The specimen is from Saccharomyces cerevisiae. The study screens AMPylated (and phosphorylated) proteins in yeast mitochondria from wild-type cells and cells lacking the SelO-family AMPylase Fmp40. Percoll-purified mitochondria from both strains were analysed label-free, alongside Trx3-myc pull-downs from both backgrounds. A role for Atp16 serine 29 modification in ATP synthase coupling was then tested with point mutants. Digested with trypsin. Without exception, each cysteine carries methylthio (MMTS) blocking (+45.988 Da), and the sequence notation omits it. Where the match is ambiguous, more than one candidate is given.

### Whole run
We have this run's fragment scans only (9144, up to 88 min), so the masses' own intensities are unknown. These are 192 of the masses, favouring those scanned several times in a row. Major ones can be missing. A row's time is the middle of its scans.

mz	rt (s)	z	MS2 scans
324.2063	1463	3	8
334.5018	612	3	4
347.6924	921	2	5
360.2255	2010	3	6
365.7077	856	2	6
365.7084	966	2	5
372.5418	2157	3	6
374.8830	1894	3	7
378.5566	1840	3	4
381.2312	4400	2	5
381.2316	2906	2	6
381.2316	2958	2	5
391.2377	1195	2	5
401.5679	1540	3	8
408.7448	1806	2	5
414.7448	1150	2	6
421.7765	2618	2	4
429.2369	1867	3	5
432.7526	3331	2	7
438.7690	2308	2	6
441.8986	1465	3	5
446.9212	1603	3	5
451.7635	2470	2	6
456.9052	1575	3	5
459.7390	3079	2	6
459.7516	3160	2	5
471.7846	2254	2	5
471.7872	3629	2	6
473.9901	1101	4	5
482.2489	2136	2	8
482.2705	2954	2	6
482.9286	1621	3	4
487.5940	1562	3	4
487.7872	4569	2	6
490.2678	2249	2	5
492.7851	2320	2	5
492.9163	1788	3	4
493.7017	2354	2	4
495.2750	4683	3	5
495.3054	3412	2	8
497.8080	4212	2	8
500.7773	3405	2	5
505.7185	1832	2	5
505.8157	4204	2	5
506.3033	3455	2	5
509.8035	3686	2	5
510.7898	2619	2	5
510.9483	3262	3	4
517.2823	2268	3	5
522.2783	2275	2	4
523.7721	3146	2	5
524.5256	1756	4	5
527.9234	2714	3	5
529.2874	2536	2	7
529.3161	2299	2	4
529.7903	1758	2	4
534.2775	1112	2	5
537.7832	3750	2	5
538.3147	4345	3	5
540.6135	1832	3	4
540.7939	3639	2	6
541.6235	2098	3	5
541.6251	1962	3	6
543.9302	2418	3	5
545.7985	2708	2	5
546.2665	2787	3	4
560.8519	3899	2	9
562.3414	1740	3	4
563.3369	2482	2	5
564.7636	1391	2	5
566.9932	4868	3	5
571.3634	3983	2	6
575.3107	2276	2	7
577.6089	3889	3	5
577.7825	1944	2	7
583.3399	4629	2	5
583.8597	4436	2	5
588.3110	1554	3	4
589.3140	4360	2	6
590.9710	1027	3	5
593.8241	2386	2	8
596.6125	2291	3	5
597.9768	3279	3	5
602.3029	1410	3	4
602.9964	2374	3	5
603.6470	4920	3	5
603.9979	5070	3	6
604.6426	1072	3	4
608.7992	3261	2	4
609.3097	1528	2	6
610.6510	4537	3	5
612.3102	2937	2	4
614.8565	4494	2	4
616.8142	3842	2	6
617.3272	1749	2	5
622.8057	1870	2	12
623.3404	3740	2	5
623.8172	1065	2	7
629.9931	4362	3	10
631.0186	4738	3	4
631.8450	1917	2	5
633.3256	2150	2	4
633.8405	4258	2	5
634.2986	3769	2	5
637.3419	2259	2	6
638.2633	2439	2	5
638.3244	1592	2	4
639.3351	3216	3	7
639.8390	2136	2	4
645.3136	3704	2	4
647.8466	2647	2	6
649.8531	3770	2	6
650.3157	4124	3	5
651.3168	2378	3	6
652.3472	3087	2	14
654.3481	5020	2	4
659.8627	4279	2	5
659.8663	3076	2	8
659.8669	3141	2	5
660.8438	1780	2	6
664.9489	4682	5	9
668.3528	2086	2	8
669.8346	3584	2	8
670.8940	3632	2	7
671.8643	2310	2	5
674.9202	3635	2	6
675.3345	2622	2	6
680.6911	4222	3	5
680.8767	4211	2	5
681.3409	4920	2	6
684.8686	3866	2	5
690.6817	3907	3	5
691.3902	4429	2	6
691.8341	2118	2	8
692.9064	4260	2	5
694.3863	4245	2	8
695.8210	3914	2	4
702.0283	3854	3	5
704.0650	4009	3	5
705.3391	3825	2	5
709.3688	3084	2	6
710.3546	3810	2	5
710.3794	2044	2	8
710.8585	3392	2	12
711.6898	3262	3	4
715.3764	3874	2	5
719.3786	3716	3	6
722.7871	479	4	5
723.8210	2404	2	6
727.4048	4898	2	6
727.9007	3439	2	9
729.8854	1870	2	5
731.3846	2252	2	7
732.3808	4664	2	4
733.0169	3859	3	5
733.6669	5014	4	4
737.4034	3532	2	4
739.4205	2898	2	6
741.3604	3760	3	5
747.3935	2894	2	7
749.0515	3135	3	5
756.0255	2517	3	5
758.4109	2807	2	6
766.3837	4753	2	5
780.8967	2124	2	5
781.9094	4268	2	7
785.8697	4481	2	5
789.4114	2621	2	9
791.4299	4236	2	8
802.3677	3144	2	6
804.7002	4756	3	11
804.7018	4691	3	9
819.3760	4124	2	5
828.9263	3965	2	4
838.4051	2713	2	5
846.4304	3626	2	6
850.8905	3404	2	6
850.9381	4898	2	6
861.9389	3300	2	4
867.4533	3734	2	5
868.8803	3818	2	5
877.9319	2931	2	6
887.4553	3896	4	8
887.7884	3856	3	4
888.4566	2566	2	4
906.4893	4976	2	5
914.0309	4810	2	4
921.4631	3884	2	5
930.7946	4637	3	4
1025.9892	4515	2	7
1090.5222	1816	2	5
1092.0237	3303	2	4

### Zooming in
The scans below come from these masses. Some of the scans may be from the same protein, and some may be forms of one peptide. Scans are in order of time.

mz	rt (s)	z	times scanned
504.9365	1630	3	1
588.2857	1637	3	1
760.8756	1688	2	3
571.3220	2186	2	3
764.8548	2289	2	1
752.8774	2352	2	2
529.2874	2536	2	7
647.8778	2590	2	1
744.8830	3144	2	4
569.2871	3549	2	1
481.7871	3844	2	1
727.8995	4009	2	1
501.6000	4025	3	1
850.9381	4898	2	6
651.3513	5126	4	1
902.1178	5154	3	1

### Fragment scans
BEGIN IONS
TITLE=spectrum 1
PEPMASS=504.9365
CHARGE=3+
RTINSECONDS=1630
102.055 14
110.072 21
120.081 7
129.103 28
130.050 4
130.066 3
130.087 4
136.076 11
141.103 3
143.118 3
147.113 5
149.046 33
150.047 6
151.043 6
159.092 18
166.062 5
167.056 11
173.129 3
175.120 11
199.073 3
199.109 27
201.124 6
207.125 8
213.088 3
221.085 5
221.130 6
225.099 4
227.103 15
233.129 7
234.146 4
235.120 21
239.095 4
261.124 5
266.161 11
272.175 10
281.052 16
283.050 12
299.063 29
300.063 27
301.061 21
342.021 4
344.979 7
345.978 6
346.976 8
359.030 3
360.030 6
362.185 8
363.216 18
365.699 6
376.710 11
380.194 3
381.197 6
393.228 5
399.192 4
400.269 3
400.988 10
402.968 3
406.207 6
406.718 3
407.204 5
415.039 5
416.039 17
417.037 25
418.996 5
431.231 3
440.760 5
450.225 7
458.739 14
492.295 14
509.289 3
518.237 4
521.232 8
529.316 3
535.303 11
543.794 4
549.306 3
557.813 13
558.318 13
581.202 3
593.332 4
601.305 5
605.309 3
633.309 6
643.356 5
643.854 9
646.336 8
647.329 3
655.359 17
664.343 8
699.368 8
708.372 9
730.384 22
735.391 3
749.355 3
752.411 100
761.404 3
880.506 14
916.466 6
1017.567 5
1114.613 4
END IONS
First choice: PETAPHKPYVAFR
Certainty: secure, 99%
Source protein: Ferrochelatase, mitochondrial (HEM15, P16622)
Peak labels:
- 752.411: y_6+
- 199.109: a_2+
- 110.072: immonium H
- 363.216: internal PHK
- 655.359: y_5+
- 227.103: b_2+
- 102.055: immonium E
- 880.506: y_7+
- 492.295: y_4+
- 558.318: y_9++ isotope
- 557.813: y_9++
- 175.120: y_1+
- 136.076: immonium Y
- 376.710: y_6++
- 643.854: y_11++
- 708.372: y_12++
- 699.368: y_12-H2O++
- 120.081: immonium F
- 633.309: b_6+
- 381.197: b_7++
- 1017.567: y_8+
- 407.204: internal TAPH
- 440.760: y_7++
- 393.228: y_3+
- 593.332: y_10++
- 399.192: b_4+
- 1114.613: y_9+
- 431.231: internal PYVA
- 509.289: y_8++
- 605.309: a_6+
- 761.404: b_7+
- 549.306: y_9-NH3++
- 735.391: y_6-NH3+

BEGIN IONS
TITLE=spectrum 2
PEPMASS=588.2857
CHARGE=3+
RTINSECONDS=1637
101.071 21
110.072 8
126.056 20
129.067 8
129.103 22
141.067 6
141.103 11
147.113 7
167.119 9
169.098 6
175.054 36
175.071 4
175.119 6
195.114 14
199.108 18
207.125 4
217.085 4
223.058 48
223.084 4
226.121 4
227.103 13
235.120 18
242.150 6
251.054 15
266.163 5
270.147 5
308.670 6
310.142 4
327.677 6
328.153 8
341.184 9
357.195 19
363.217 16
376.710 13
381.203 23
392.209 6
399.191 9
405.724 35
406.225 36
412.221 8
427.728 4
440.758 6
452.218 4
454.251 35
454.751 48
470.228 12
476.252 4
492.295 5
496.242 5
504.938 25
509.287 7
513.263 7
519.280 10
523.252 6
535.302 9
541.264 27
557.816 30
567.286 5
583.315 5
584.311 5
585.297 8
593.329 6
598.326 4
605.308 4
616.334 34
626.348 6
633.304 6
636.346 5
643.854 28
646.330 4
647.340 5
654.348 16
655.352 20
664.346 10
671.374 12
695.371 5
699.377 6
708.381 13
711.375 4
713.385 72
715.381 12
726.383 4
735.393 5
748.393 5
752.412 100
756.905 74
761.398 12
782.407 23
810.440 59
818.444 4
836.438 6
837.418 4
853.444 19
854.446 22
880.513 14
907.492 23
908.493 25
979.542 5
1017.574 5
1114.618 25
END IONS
Relative to scan 1, this peptide measures about 250.05 Da heavier. Recurring here: that scan's y_7++, y_8+, y_8++, y_9+, y_9++, y_10++, y_11++ and y_12++.
First choice: TCPETAPHKPYVAFR
Certainty: secure, 99%
Source protein: Ferrochelatase, mitochondrial (HEM15, P16622)
Peak labels:
- 752.412: y_6+
- 756.905: y_13++
- 223.058: a_2+
- 557.816: y_9++
- 643.854: y_11++
- 504.938: y_13+++
- 1114.618: y_9+
- 655.352: y_5+
- 363.217: internal PHK
- 251.054: b_2+
- 880.513: y_7+
- 708.381: y_12++
- 376.710: y_6++
- 399.191: internal PETA
- 110.072: immonium H
- 328.153: internal PET
- 509.287: y_8++
- 440.758: y_7++
- 593.329: y_10++
- 175.119: y_1+
- 633.304: internal PETAPH
- 699.377: y_12-H2O++
- 1017.574: y_8+
- 735.393: y_6-NH3+
- 270.147: internal TAP
- 496.242: internal PETAP
- 748.393: y_13-NH3++
- 492.295: y_4+
- 310.142: internal PET-H2O

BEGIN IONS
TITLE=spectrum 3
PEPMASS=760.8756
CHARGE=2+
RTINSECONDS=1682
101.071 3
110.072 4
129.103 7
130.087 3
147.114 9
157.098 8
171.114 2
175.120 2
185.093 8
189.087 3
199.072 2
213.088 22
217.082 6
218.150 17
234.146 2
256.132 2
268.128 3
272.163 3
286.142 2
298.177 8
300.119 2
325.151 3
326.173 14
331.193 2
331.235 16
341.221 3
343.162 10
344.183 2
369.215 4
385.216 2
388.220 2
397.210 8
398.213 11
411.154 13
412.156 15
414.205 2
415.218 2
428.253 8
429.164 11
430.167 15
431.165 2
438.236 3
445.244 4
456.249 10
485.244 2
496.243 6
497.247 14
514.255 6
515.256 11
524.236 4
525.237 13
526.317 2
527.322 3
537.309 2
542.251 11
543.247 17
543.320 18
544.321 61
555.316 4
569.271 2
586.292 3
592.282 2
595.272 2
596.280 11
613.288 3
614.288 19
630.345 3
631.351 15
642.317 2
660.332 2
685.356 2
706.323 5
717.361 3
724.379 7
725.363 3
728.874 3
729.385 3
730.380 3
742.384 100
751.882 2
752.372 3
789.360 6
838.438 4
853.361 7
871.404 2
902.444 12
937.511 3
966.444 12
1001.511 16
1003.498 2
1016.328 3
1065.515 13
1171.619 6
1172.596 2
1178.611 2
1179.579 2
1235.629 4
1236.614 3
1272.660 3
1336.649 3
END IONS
First choice: SPTGIVLM(+15.99)NM(+15.99)GGPSK
Certainty: secure, 99%
Source protein: Ferrochelatase, mitochondrial (HEM15, P16622)
Peak labels:
- 1001.511: y_10-CH4SO+
- 1065.515: y_10+
- 902.444: y_9-CH4SO+
- 966.444: y_9+
- 456.249: b_5+
- 343.162: b_4+
- 147.114: y_1+
- 428.253: a_5+
- 157.098: a_2+
- 185.093: b_2+
- 129.103: y_1-H2O+
- 853.361: y_8+
- 789.360: y_8-CH4SO+
- 1171.619: y_12-CH4SO+
- 706.323: y_7+
- 555.316: b_6+
- 1235.629: y_12+
- 445.244: y_5+
- 325.151: b_4-H2O+
- 752.372: p-NH3++
- 438.236: b_5-H2O+
- 130.087: y_1-NH3+
- 268.128: b_3-H2O+
- 717.361: y_14++
- 1336.649: y_13+
- 527.322: a_6+
- 660.332: y_13-NH3++
- 234.146: y_2+
- 592.282: y_6+
- 751.882: p-H2O++
- 286.142: b_3+
- 1178.611: y_11+
- 388.220: y_4+
- 537.309: b_6-H2O+
- 331.193: y_3+

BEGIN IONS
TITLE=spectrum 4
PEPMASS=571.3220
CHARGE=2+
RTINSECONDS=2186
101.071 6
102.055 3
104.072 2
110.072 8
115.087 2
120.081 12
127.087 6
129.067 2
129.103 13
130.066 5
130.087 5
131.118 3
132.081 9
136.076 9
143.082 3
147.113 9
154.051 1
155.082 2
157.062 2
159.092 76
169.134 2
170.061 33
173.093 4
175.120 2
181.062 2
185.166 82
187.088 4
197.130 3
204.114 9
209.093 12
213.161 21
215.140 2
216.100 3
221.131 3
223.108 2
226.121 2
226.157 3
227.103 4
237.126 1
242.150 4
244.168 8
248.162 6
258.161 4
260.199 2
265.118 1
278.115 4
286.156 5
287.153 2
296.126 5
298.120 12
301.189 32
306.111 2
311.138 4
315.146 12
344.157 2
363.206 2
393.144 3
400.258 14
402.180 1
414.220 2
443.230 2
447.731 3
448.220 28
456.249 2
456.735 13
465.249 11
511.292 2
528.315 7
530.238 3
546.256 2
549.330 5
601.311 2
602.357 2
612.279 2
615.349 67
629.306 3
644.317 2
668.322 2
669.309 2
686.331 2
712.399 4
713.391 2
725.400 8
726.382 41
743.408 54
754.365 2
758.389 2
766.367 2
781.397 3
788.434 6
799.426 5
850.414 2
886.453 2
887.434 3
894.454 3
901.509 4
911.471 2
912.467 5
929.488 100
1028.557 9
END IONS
First choice: LVWQSQVGPK
Certainty: secure, 99%
Source protein: Ferrochelatase, mitochondrial (HEM15, P16622)
Peak labels:
- 929.488: y_8+
- 185.166: a_2+
- 159.092: immonium W
- 615.349: y_6+
- 743.408: y_7+
- 726.382: y_7-NH3+
- 301.189: y_3+
- 213.161: b_2+
- 400.258: y_4+
- 456.735: y_8-NH3++
- 129.103: y_1-H2O+
- 315.146: internal WQ
- 465.249: y_8++
- 147.113: y_1+
- 1028.557: y_9+
- 244.168: y_2+
- 725.400: y_7-H2O+
- 528.315: y_5+
- 127.087: internal GP-CO
- 101.071: immonium Q
- 130.087: y_1-NH3+
- 912.467: y_8-NH3+
- 286.156: internal VW
- 258.161: internal VW-CO
- 216.100: internal QS
- 530.238: internal WQSQ
- 226.157: y_2-H2O+
- 511.292: y_5-NH3+
- 443.230: internal QSQV
- 911.471: y_8-H2O+
- 155.082: internal GP
- 287.153: internal WQ-CO
- 344.157: internal QSQ
- 363.206: y_7-H2O++
- 402.180: internal WQS

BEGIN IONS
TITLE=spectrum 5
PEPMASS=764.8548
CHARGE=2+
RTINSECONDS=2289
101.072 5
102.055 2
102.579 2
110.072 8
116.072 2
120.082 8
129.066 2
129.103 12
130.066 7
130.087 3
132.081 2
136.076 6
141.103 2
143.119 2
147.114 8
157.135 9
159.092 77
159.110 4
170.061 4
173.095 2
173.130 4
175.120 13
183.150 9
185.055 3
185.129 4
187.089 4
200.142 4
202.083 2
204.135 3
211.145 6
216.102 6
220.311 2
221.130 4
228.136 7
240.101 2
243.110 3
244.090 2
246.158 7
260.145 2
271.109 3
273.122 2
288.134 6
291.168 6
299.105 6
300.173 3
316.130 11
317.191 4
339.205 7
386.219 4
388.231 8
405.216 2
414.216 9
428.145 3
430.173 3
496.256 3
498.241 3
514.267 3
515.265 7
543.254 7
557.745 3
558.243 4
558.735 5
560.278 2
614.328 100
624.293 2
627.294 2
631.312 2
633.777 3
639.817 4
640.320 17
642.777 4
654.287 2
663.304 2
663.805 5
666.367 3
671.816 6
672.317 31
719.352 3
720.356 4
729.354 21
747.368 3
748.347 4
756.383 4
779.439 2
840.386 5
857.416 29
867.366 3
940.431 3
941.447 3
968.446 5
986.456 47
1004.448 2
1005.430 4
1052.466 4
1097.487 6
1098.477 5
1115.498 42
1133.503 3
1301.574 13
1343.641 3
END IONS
First choice: GGIWEEQDPEAAAR
Certainty: secure, 99%
Source protein: Nucleus-vacuole junction protein 2 (NVJ2, Q06833)
Peak labels:
- 614.328: y_6+
- 159.092: immonium W
- 986.456: y_9+
- 1115.498: y_10+
- 857.416: y_8+
- 729.354: y_7+
- 1301.574: y_11+
- 175.120: y_1+
- 316.130: internal WE
- 414.216: b_4+
- 388.231: y_4+
- 543.254: b_5+
- 515.265: a_5+
- 246.158: y_2+
- 228.136: b_3+
- 1097.487: y_10-H2O+
- 288.134: internal WE-CO
- 968.446: y_9-H2O+
- 1098.477: y_10-NH3+
- 101.072: immonium Q
- 840.386: y_8-NH3+
- 200.142: a_3+
- 386.219: a_4+
- 317.191: y_3+
- 642.777: y_11-NH3++
- 558.243: y_10++
- 300.173: internal IW
- 654.287: b_6-H2O+
- 102.055: immonium E

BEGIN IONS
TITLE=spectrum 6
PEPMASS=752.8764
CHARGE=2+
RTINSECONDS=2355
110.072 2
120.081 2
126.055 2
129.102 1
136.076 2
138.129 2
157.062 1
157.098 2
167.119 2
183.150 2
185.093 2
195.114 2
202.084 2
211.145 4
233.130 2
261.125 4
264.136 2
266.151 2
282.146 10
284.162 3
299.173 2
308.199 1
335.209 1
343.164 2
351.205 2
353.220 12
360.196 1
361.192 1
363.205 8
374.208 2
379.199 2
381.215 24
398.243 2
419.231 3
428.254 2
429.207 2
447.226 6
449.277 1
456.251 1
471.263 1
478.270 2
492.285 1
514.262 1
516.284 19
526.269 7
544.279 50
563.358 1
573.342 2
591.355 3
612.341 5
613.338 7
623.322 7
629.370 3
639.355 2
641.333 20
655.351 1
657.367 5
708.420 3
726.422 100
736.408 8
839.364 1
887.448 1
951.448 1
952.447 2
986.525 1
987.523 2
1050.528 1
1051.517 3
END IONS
First choice: SPTGIVLM(+15.99)NMGGPSK
Certainty: outside chance, 35%
Competing matches: SPTGIVLMNM(+15.99)GGPSK (outside chance, 25%)
Source protein: Ferrochelatase, mitochondrial (HEM15, P16622), if the peptide is right
Peak labels, taking the likeliest candidate:
- 185.093: b_2+
- 157.098: a_2+
- 428.254: a_5+
- 343.164: b_4+
- 456.251: b_5+
- 129.102: y_1-H2O+

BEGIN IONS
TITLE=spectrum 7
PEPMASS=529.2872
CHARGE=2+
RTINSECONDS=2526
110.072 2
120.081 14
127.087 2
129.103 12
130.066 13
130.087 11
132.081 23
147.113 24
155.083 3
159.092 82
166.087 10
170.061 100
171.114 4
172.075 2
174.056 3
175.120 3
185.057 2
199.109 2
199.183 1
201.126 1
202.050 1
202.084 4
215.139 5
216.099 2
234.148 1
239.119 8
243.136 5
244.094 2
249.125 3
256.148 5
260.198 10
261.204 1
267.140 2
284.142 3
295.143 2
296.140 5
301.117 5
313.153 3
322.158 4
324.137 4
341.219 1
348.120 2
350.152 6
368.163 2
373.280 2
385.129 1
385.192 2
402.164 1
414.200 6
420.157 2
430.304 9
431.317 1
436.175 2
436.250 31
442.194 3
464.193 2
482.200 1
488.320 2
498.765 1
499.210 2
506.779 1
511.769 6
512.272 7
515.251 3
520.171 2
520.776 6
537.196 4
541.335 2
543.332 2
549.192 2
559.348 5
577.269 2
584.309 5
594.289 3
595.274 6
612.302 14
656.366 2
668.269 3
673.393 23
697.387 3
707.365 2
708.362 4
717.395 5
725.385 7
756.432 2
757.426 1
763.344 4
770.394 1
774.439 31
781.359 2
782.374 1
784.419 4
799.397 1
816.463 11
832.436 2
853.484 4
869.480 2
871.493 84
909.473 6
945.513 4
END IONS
First choice: WPTNEGLIK
Certainty: secure, 99%
Source protein: Ferrochelatase, mitochondrial (HEM15, P16622)
Peak labels:
- 871.493: y_8+
- 159.092: immonium W
- 436.250: y_8++
- 774.439: y_7+
- 147.113: y_1+
- 673.393: y_6+
- 612.302: internal PTNEGL
- 129.103: y_1-H2O+
- 130.087: y_1-NH3+
- 260.198: y_2+
- 430.304: y_4+
- 520.776: p-NH3++
- 414.200: internal NEGL
- 559.348: y_5+
- 256.148: a_2+
- 301.117: internal NEG
- 853.484: y_8-H2O+
- 171.114: internal GL
- 442.194: internal PTNE
- 284.142: b_2+
- 668.269: b_6-NH3+
- 313.153: internal PTN
- 199.109: internal PT
- 756.432: y_7-H2O+
- 656.366: y_6-NH3+
- 216.099: internal TN
- 385.192: b_3+
- 541.335: y_5-H2O+
- 244.094: internal NE
- 373.280: y_3+
- 295.143: internal PTN-H2O
- 781.359: b_7-NH3+
- 402.164: internal TNEG

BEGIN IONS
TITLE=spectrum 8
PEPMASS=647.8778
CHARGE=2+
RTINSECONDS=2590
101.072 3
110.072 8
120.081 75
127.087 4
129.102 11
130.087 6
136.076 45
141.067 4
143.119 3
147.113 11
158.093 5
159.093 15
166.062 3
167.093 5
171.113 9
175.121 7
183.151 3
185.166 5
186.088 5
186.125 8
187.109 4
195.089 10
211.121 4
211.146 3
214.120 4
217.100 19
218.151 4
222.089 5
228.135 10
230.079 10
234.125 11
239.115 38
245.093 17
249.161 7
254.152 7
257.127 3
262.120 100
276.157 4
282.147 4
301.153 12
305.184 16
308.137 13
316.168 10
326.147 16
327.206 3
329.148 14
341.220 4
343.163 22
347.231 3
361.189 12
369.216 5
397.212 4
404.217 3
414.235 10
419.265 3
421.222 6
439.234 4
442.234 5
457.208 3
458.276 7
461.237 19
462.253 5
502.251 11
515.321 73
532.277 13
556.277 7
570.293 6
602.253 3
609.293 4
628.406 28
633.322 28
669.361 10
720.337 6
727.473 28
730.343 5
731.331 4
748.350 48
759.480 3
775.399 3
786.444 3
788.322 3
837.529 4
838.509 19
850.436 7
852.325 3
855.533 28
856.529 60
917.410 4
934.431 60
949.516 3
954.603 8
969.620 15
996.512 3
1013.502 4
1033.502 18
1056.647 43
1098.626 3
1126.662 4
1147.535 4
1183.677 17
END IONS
First choice: THSLPLTSLVAR
Certainty: probable, 90%
Source protein: Protein ATP12, mitochondrial (ATP12, P22135)
Peak labels:
- 856.529: y_8+
- 1056.647: y_10+
- 239.115: b_2+
- 838.509: y_8-H2O+
- 326.147: b_3+
- 969.620: y_9+
- 308.137: b_3-H2O+
- 110.072: immonium H
- 175.121: y_1+
- 421.222: b_4-H2O+
- 158.093: y_1-NH3+
- 439.234: b_4+
- 211.121: a_2+
- 759.480: y_7+

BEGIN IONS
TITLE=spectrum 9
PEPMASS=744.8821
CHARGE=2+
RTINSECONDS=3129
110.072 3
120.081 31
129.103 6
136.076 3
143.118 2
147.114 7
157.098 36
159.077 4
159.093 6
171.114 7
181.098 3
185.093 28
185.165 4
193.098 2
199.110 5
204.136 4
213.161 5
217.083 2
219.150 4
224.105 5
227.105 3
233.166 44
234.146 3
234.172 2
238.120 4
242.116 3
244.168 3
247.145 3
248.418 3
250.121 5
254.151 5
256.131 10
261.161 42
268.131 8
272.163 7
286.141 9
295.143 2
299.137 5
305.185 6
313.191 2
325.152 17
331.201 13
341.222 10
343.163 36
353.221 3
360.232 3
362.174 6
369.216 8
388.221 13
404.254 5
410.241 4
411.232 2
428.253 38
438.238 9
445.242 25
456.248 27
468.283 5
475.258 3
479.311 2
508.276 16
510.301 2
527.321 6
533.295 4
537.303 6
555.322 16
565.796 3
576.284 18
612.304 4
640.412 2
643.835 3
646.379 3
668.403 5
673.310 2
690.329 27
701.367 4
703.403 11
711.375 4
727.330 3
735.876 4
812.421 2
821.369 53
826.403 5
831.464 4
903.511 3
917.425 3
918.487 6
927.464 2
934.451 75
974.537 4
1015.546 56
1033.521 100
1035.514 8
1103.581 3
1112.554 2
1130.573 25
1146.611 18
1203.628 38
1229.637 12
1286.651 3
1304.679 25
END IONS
Compared with scan 3, this peptide measures about 31.99 Da lighter. The peaks in common include scan 3's b_4+, b_5+, b_6+, y_1+, y_2+, y_3+, y_4+ and y_5+. Shifted by that mass: scan 3's y_8+ to 821.369, y_9+ to 934.451, y_10+ to 1033.521, y_11+ to 1146.611, y_12+ to 1203.628.
First choice: SPTGIVLMNMGGPSK
Certainty: secure, 99%
Source protein: Ferrochelatase, mitochondrial (HEM15, P16622)
Peak labels:
- 1033.521: y_10+
- 934.451: y_9+
- 821.369: y_8+
- 1203.628: y_12+
- 428.253: a_5+
- 343.163: b_4+
- 157.098: a_2+
- 185.093: b_2+
- 456.248: b_5+
- 690.329: y_7+
- 1304.679: y_13+
- 445.242: y_5+
- 576.284: y_6+
- 1146.611: y_11+
- 325.152: b_4-H2O+
- 555.322: b_6+
- 388.221: y_4+
- 331.201: y_3+
- 256.131: internal PTG
- 438.238: b_5-H2O+
- 286.141: b_3+
- 369.216: internal PTGI
- 268.131: b_3-H2O+
- 171.114: internal GI
- 147.114: y_1+
- 272.163: internal TGI
- 537.303: b_6-H2O+
- 129.103: y_1-H2O+
- 527.321: a_6+
- 468.283: internal PTGIV
- 254.151: internal TGI-H2O
- 199.110: internal PT
- 213.161: internal IV
- 668.403: b_7+
- 299.137: internal GGPS
- 224.105: internal GPS-H2O
- 238.120: internal PTG-H2O
- 701.367: y_14++
- 159.077: internal TG
- 735.876: p-H2O++
- 185.165: internal IV-CO
- 643.835: y_13-H2O++
- 242.116: internal GPS
- 917.425: y_9-NH3+
- 181.098: internal PT-H2O
- 234.146: y_2+
- 313.191: y_3-H2O+
- 143.118: internal GI-CO

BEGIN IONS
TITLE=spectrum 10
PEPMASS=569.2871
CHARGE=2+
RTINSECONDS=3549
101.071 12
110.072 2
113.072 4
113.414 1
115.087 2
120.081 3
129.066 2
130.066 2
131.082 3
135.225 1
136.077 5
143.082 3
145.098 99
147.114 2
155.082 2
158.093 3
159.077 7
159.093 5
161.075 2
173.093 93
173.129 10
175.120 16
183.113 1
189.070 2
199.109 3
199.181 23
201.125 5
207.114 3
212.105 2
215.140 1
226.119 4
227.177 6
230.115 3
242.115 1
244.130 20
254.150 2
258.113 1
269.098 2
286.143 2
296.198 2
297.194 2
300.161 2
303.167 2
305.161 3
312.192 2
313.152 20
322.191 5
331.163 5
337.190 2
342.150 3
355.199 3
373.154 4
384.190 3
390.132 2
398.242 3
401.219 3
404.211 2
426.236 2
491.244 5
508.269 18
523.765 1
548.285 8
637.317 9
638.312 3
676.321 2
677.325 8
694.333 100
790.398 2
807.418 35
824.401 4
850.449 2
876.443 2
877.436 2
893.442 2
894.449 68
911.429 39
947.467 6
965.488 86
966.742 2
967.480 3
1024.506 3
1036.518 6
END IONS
First choice: no reliable match

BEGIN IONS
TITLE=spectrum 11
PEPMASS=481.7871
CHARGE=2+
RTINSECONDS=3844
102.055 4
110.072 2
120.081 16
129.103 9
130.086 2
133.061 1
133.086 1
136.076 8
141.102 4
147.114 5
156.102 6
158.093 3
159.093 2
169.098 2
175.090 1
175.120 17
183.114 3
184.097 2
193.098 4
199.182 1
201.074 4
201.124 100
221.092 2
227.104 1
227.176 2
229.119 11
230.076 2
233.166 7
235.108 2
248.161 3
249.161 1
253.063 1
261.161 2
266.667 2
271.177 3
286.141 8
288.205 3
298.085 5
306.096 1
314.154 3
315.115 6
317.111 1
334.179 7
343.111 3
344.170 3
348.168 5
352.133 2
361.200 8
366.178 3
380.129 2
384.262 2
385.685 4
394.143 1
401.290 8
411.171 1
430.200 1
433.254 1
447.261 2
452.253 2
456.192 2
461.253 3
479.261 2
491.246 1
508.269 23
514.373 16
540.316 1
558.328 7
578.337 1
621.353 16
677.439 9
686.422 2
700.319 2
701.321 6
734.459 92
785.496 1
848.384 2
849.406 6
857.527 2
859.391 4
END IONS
First choice: DIGYILLR
Certainty: secure, 99%
Source protein: Genetic interactor of prohibitins 3, mitochondrial (GEP3, Q08622)
Peak labels:
- 201.124: a_2+
- 734.459: y_6+
- 175.120: y_1+
- 514.373: y_4+
- 229.119: b_2+
- 677.439: y_5+
- 136.076: immonium Y
- 401.290: y_3+
- 286.141: b_3+
- 334.179: internal IGY
- 193.098: internal GY-CO
- 271.177: y_2-NH3+
- 288.205: y_2+
- 158.093: y_1-NH3+
- 447.261: internal IGYI
- 227.176: internal IL
- 384.262: y_3-NH3+
- 221.092: internal GY
- 199.182: internal IL-CO

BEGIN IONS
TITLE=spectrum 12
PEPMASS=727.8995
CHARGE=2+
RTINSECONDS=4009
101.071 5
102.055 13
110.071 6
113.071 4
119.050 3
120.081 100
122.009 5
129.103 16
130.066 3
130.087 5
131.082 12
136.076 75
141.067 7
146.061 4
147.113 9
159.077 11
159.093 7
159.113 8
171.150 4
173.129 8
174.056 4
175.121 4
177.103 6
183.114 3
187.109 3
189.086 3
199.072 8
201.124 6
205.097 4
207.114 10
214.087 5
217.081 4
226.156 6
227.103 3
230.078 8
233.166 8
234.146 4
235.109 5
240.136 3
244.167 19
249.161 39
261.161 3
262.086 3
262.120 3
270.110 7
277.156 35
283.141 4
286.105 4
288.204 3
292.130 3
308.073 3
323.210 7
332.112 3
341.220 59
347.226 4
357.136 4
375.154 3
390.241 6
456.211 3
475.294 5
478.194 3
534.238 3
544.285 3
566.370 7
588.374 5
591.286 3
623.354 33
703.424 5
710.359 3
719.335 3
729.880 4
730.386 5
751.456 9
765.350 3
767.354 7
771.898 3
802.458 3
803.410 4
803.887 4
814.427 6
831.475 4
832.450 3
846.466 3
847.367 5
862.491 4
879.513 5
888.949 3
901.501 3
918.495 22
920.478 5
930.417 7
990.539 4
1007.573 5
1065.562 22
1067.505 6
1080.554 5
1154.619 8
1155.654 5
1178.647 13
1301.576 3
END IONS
First choice: YLLFSQDIQLSK
Certainty: secure, 99%
Source protein: Genetic interactor of prohibitins 3, mitochondrial (GEP3, Q08622)
Peak labels:
- 120.081: immonium F
- 136.076: immonium Y
- 249.161: a_2+
- 277.156: b_2+
- 918.495: y_8+
- 1065.562: y_9+
- 129.103: y_1-H2O+
- 1178.647: y_10+
- 207.114: internal FS-CO
- 147.113: y_1+
- 233.166: internal LF-CO
- 173.129: internal LS-CO
- 201.124: internal LS
- 390.241: b_3+
- 814.427: y_7-NH3+
- 475.294: y_4+
- 130.087: y_1-NH3+
- 101.071: immonium Q
- 235.109: internal FS
- 588.374: y_5+
- 234.146: y_2+
- 261.161: internal LF
- 183.114: internal LS-H2O
- 478.194: internal FSQD

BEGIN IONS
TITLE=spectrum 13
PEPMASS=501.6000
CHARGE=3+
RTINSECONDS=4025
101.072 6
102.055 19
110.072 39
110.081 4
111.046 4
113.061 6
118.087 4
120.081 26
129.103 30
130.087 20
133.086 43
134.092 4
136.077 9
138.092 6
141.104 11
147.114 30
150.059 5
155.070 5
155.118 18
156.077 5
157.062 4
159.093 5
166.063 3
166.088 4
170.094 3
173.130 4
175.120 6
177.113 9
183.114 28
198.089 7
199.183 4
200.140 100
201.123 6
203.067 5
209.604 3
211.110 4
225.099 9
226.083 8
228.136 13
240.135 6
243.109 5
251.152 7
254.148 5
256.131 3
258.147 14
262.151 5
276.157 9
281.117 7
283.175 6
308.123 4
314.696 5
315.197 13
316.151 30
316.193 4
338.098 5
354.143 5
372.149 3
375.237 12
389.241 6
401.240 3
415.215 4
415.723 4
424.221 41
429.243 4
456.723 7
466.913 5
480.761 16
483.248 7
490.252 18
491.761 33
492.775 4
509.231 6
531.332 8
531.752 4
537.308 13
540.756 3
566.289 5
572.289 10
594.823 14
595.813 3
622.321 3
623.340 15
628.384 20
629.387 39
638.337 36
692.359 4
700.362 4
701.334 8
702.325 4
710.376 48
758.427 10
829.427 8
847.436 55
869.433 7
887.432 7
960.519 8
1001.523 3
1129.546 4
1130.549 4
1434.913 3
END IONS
First choice: NLSDLIHSSFLEK
Certainty: secure, 99%
Source protein: Mitochondrial 15S rRNA processing factor CCM1 (CCM1, P48237)
Peak labels:
- 200.140: a_2+
- 847.436: y_7+
- 710.376: y_6+
- 424.221: y_7++
- 110.072: immonium H
- 638.337: y_11++
- 316.151: internal LSD
- 129.103: y_1-H2O+
- 147.114: y_1+
- 183.114: internal LS-H2O
- 120.081: immonium F
- 130.087: y_1-NH3+
- 102.055: immonium E
- 480.761: y_8++
- 623.340: y_5+
- 594.823: y_10++
- 258.147: y_2-H2O+
- 537.308: y_9++
- 228.136: b_2+
- 276.157: y_2+
- 225.099: internal HS
- 829.427: y_7-H2O+
- 960.519: y_8+
- 251.152: internal IH
- 389.241: y_3+
- 201.123: internal LS
- 203.067: internal SD
- 173.130: internal LS-CO
- 211.110: b_2-NH3+
- 692.359: y_6-H2O+
- 415.215: y_7-H2O++

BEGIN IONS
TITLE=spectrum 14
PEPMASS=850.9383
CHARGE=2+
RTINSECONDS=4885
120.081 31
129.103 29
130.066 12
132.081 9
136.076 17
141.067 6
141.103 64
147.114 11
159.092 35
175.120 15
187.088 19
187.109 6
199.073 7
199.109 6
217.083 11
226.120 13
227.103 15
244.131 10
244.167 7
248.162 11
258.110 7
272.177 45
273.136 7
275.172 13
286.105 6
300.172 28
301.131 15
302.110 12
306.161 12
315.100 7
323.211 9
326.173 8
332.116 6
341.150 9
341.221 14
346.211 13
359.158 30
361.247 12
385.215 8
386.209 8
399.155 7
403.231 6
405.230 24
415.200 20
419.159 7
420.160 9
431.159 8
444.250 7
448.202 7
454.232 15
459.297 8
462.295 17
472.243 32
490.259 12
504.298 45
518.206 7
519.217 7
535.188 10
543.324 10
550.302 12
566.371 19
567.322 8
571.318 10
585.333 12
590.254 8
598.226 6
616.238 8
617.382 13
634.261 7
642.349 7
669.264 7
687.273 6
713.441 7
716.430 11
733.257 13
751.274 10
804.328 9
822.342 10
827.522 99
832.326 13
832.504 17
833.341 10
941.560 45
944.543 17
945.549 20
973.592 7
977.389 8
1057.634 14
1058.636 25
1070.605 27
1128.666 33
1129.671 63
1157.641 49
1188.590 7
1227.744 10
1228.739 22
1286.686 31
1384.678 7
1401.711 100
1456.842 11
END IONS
First choice: LWDESENPLIVVMR
Certainty: secure, 99%
Source protein: Mitochondrial import inner membrane translocase subunit TIM44 (TIM44, Q01852)
Peak labels:
- 1401.711: y_12+
- 827.522: y_7+
- 1157.641: y_10+
- 504.298: y_4+
- 941.560: y_8+
- 272.177: a_2+
- 159.092: immonium W
- 1286.686: y_11+
- 300.172: b_2+
- 1070.605: y_9+
- 405.230: y_3+
- 415.200: b_3+
- 454.232: internal ENPL
- 175.120: y_1+
- 617.382: y_5+
- 306.161: y_2+
- 341.150: internal ENP
- 431.159: internal WDE
- 1384.678: y_12-NH3+
- 713.441: y_6-NH3+
Probable second peptide in the scan: DKDLVALDLGSLIAGAK [z=2] - y_1+ 147.114, b_2+ 244.131, y_3+ 275.172, y_4+ 346.211, b_3+ 359.158, y_5+ 459.297, b_4+ 472.243, b_6+ 642.349, y_8+ 716.430, y_10+ 944.543, y_11+ 1057.634, y_12+ 1128.666, y_13+ 1227.744

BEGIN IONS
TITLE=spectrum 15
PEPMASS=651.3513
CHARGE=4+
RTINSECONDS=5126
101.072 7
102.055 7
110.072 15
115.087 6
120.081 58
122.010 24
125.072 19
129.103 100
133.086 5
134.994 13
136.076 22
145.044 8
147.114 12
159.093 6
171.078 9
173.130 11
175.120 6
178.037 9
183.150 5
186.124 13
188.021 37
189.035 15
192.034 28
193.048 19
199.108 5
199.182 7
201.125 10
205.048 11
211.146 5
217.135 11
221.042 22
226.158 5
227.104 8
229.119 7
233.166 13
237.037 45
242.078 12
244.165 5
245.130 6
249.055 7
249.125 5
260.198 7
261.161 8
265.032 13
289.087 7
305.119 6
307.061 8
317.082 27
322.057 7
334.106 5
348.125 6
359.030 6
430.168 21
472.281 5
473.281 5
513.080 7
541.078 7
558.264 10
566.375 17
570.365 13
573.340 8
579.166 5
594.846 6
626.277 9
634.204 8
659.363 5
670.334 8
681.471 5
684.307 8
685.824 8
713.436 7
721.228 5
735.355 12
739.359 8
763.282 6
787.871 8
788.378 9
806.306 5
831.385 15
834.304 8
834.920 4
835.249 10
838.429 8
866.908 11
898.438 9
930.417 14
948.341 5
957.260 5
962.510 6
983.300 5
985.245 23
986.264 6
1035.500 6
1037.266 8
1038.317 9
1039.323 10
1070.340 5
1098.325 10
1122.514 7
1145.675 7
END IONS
First choice: GSNVMHIVPFVEFPLHLDPNVLK
Certainty: probable, 90%
Source protein: Genetic interactor of prohibitins 3, mitochondrial (GEP3, Q08622)
Peak labels:
- 129.103: y_1-H2O+
- 120.081: immonium F
- 110.072: immonium H
- 570.365: y_5+
- 147.114: y_1+
- 242.078: b_3-NH3+
- 626.277: b_6+
- 739.359: b_7+
- 838.429: b_8+
- 573.340: y_10++
- 260.198: y_2+
- 1145.675: y_10+
- 102.055: immonium E

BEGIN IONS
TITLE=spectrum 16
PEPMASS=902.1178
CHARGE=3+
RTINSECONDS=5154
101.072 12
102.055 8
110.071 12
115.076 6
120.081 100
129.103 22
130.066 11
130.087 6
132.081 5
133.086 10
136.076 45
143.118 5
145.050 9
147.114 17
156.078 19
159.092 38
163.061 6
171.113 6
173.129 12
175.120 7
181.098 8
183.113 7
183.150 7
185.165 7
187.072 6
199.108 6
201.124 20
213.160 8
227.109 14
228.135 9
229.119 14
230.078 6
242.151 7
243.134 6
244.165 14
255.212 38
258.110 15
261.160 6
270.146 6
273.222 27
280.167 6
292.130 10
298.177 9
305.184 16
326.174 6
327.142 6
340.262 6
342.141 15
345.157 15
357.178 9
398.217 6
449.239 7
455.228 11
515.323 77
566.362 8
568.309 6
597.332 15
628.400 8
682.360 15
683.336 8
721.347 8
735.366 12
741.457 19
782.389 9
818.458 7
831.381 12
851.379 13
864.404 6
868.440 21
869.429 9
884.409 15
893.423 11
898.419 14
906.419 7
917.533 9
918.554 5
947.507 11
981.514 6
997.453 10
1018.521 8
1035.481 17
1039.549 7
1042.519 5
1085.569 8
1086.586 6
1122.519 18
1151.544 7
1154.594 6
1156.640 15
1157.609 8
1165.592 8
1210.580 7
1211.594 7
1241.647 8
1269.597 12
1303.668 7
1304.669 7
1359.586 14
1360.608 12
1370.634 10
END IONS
First choice: VEETYDFLYQLFADNDLIPISAK
Certainty: probable, 90%
Source protein: Ferrochelatase, mitochondrial (HEM15, P16622)
Peak labels:
- 120.081: immonium F
- 515.323: y_5+
- 136.076: immonium Y
- 129.103: y_1-H2O+
- 201.124: a_2+
- 147.114: y_1+
- 305.184: y_3+
- 1156.640: y_11+
- 229.119: b_2+
- 101.072: immonium Q
- 997.453: b_8+
- 298.177: internal PIS
- 102.055: immonium E
- 1085.569: y_10+
- 1165.592: y_20-NH3++
- 628.400: y_6+
- 1304.669: y_12+ isotope
- 1303.668: y_12+
- 280.167: internal PIS-H2O
- 130.087: y_1-NH3+

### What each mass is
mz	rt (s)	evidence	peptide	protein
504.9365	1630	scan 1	PETAPHKPYVAFR	HEM15
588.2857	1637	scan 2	TCPETAPHKPYVAFR	HEM15
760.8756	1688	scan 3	SPTGIVLM(+15.99)NM(+15.99)GGPSK	HEM15
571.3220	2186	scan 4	LVWQSQVGPK	HEM15
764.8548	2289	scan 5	GGIWEEQDPEAAAR	NVJ2
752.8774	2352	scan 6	SPTGIVLM(+15.99)NMGGPSK (only a guess)	HEM15, if the peptide is right
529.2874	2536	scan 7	WPTNEGLIK	HEM15
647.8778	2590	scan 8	THSLPLTSLVAR	ATP12
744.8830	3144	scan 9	SPTGIVLMNMGGPSK	HEM15
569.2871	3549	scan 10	no label	-
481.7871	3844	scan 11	DIGYILLR	GEP3
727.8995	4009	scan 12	YLLFSQDIQLSK	GEP3
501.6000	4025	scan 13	NLSDLIHSSFLEK	CCM1
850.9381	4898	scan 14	LWDESENPLIVVMR	TIM44
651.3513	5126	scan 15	GSNVMHIVPFVEFPLHLDPNVLK	GEP3
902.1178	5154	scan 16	VEETYDFLYQLFADNDLIPISAK	HEM15

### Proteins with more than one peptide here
- Scans 1, 2, 3, 4, 7, 9 and 16: 6 peptides of Ferrochelatase, mitochondrial (HEM15, P16622). These scans cover residues 37-74, 122-136, 199-207 and 271-280 of its 393 residues. Scan 6 may belong here too.
- Scans 11, 12 and 15: 3 peptides of Genetic interactor of prohibitins 3, mitochondrial (GEP3, Q08622). These scans cover residues 62-73, 126-148 and 436-443 of its 556 residues.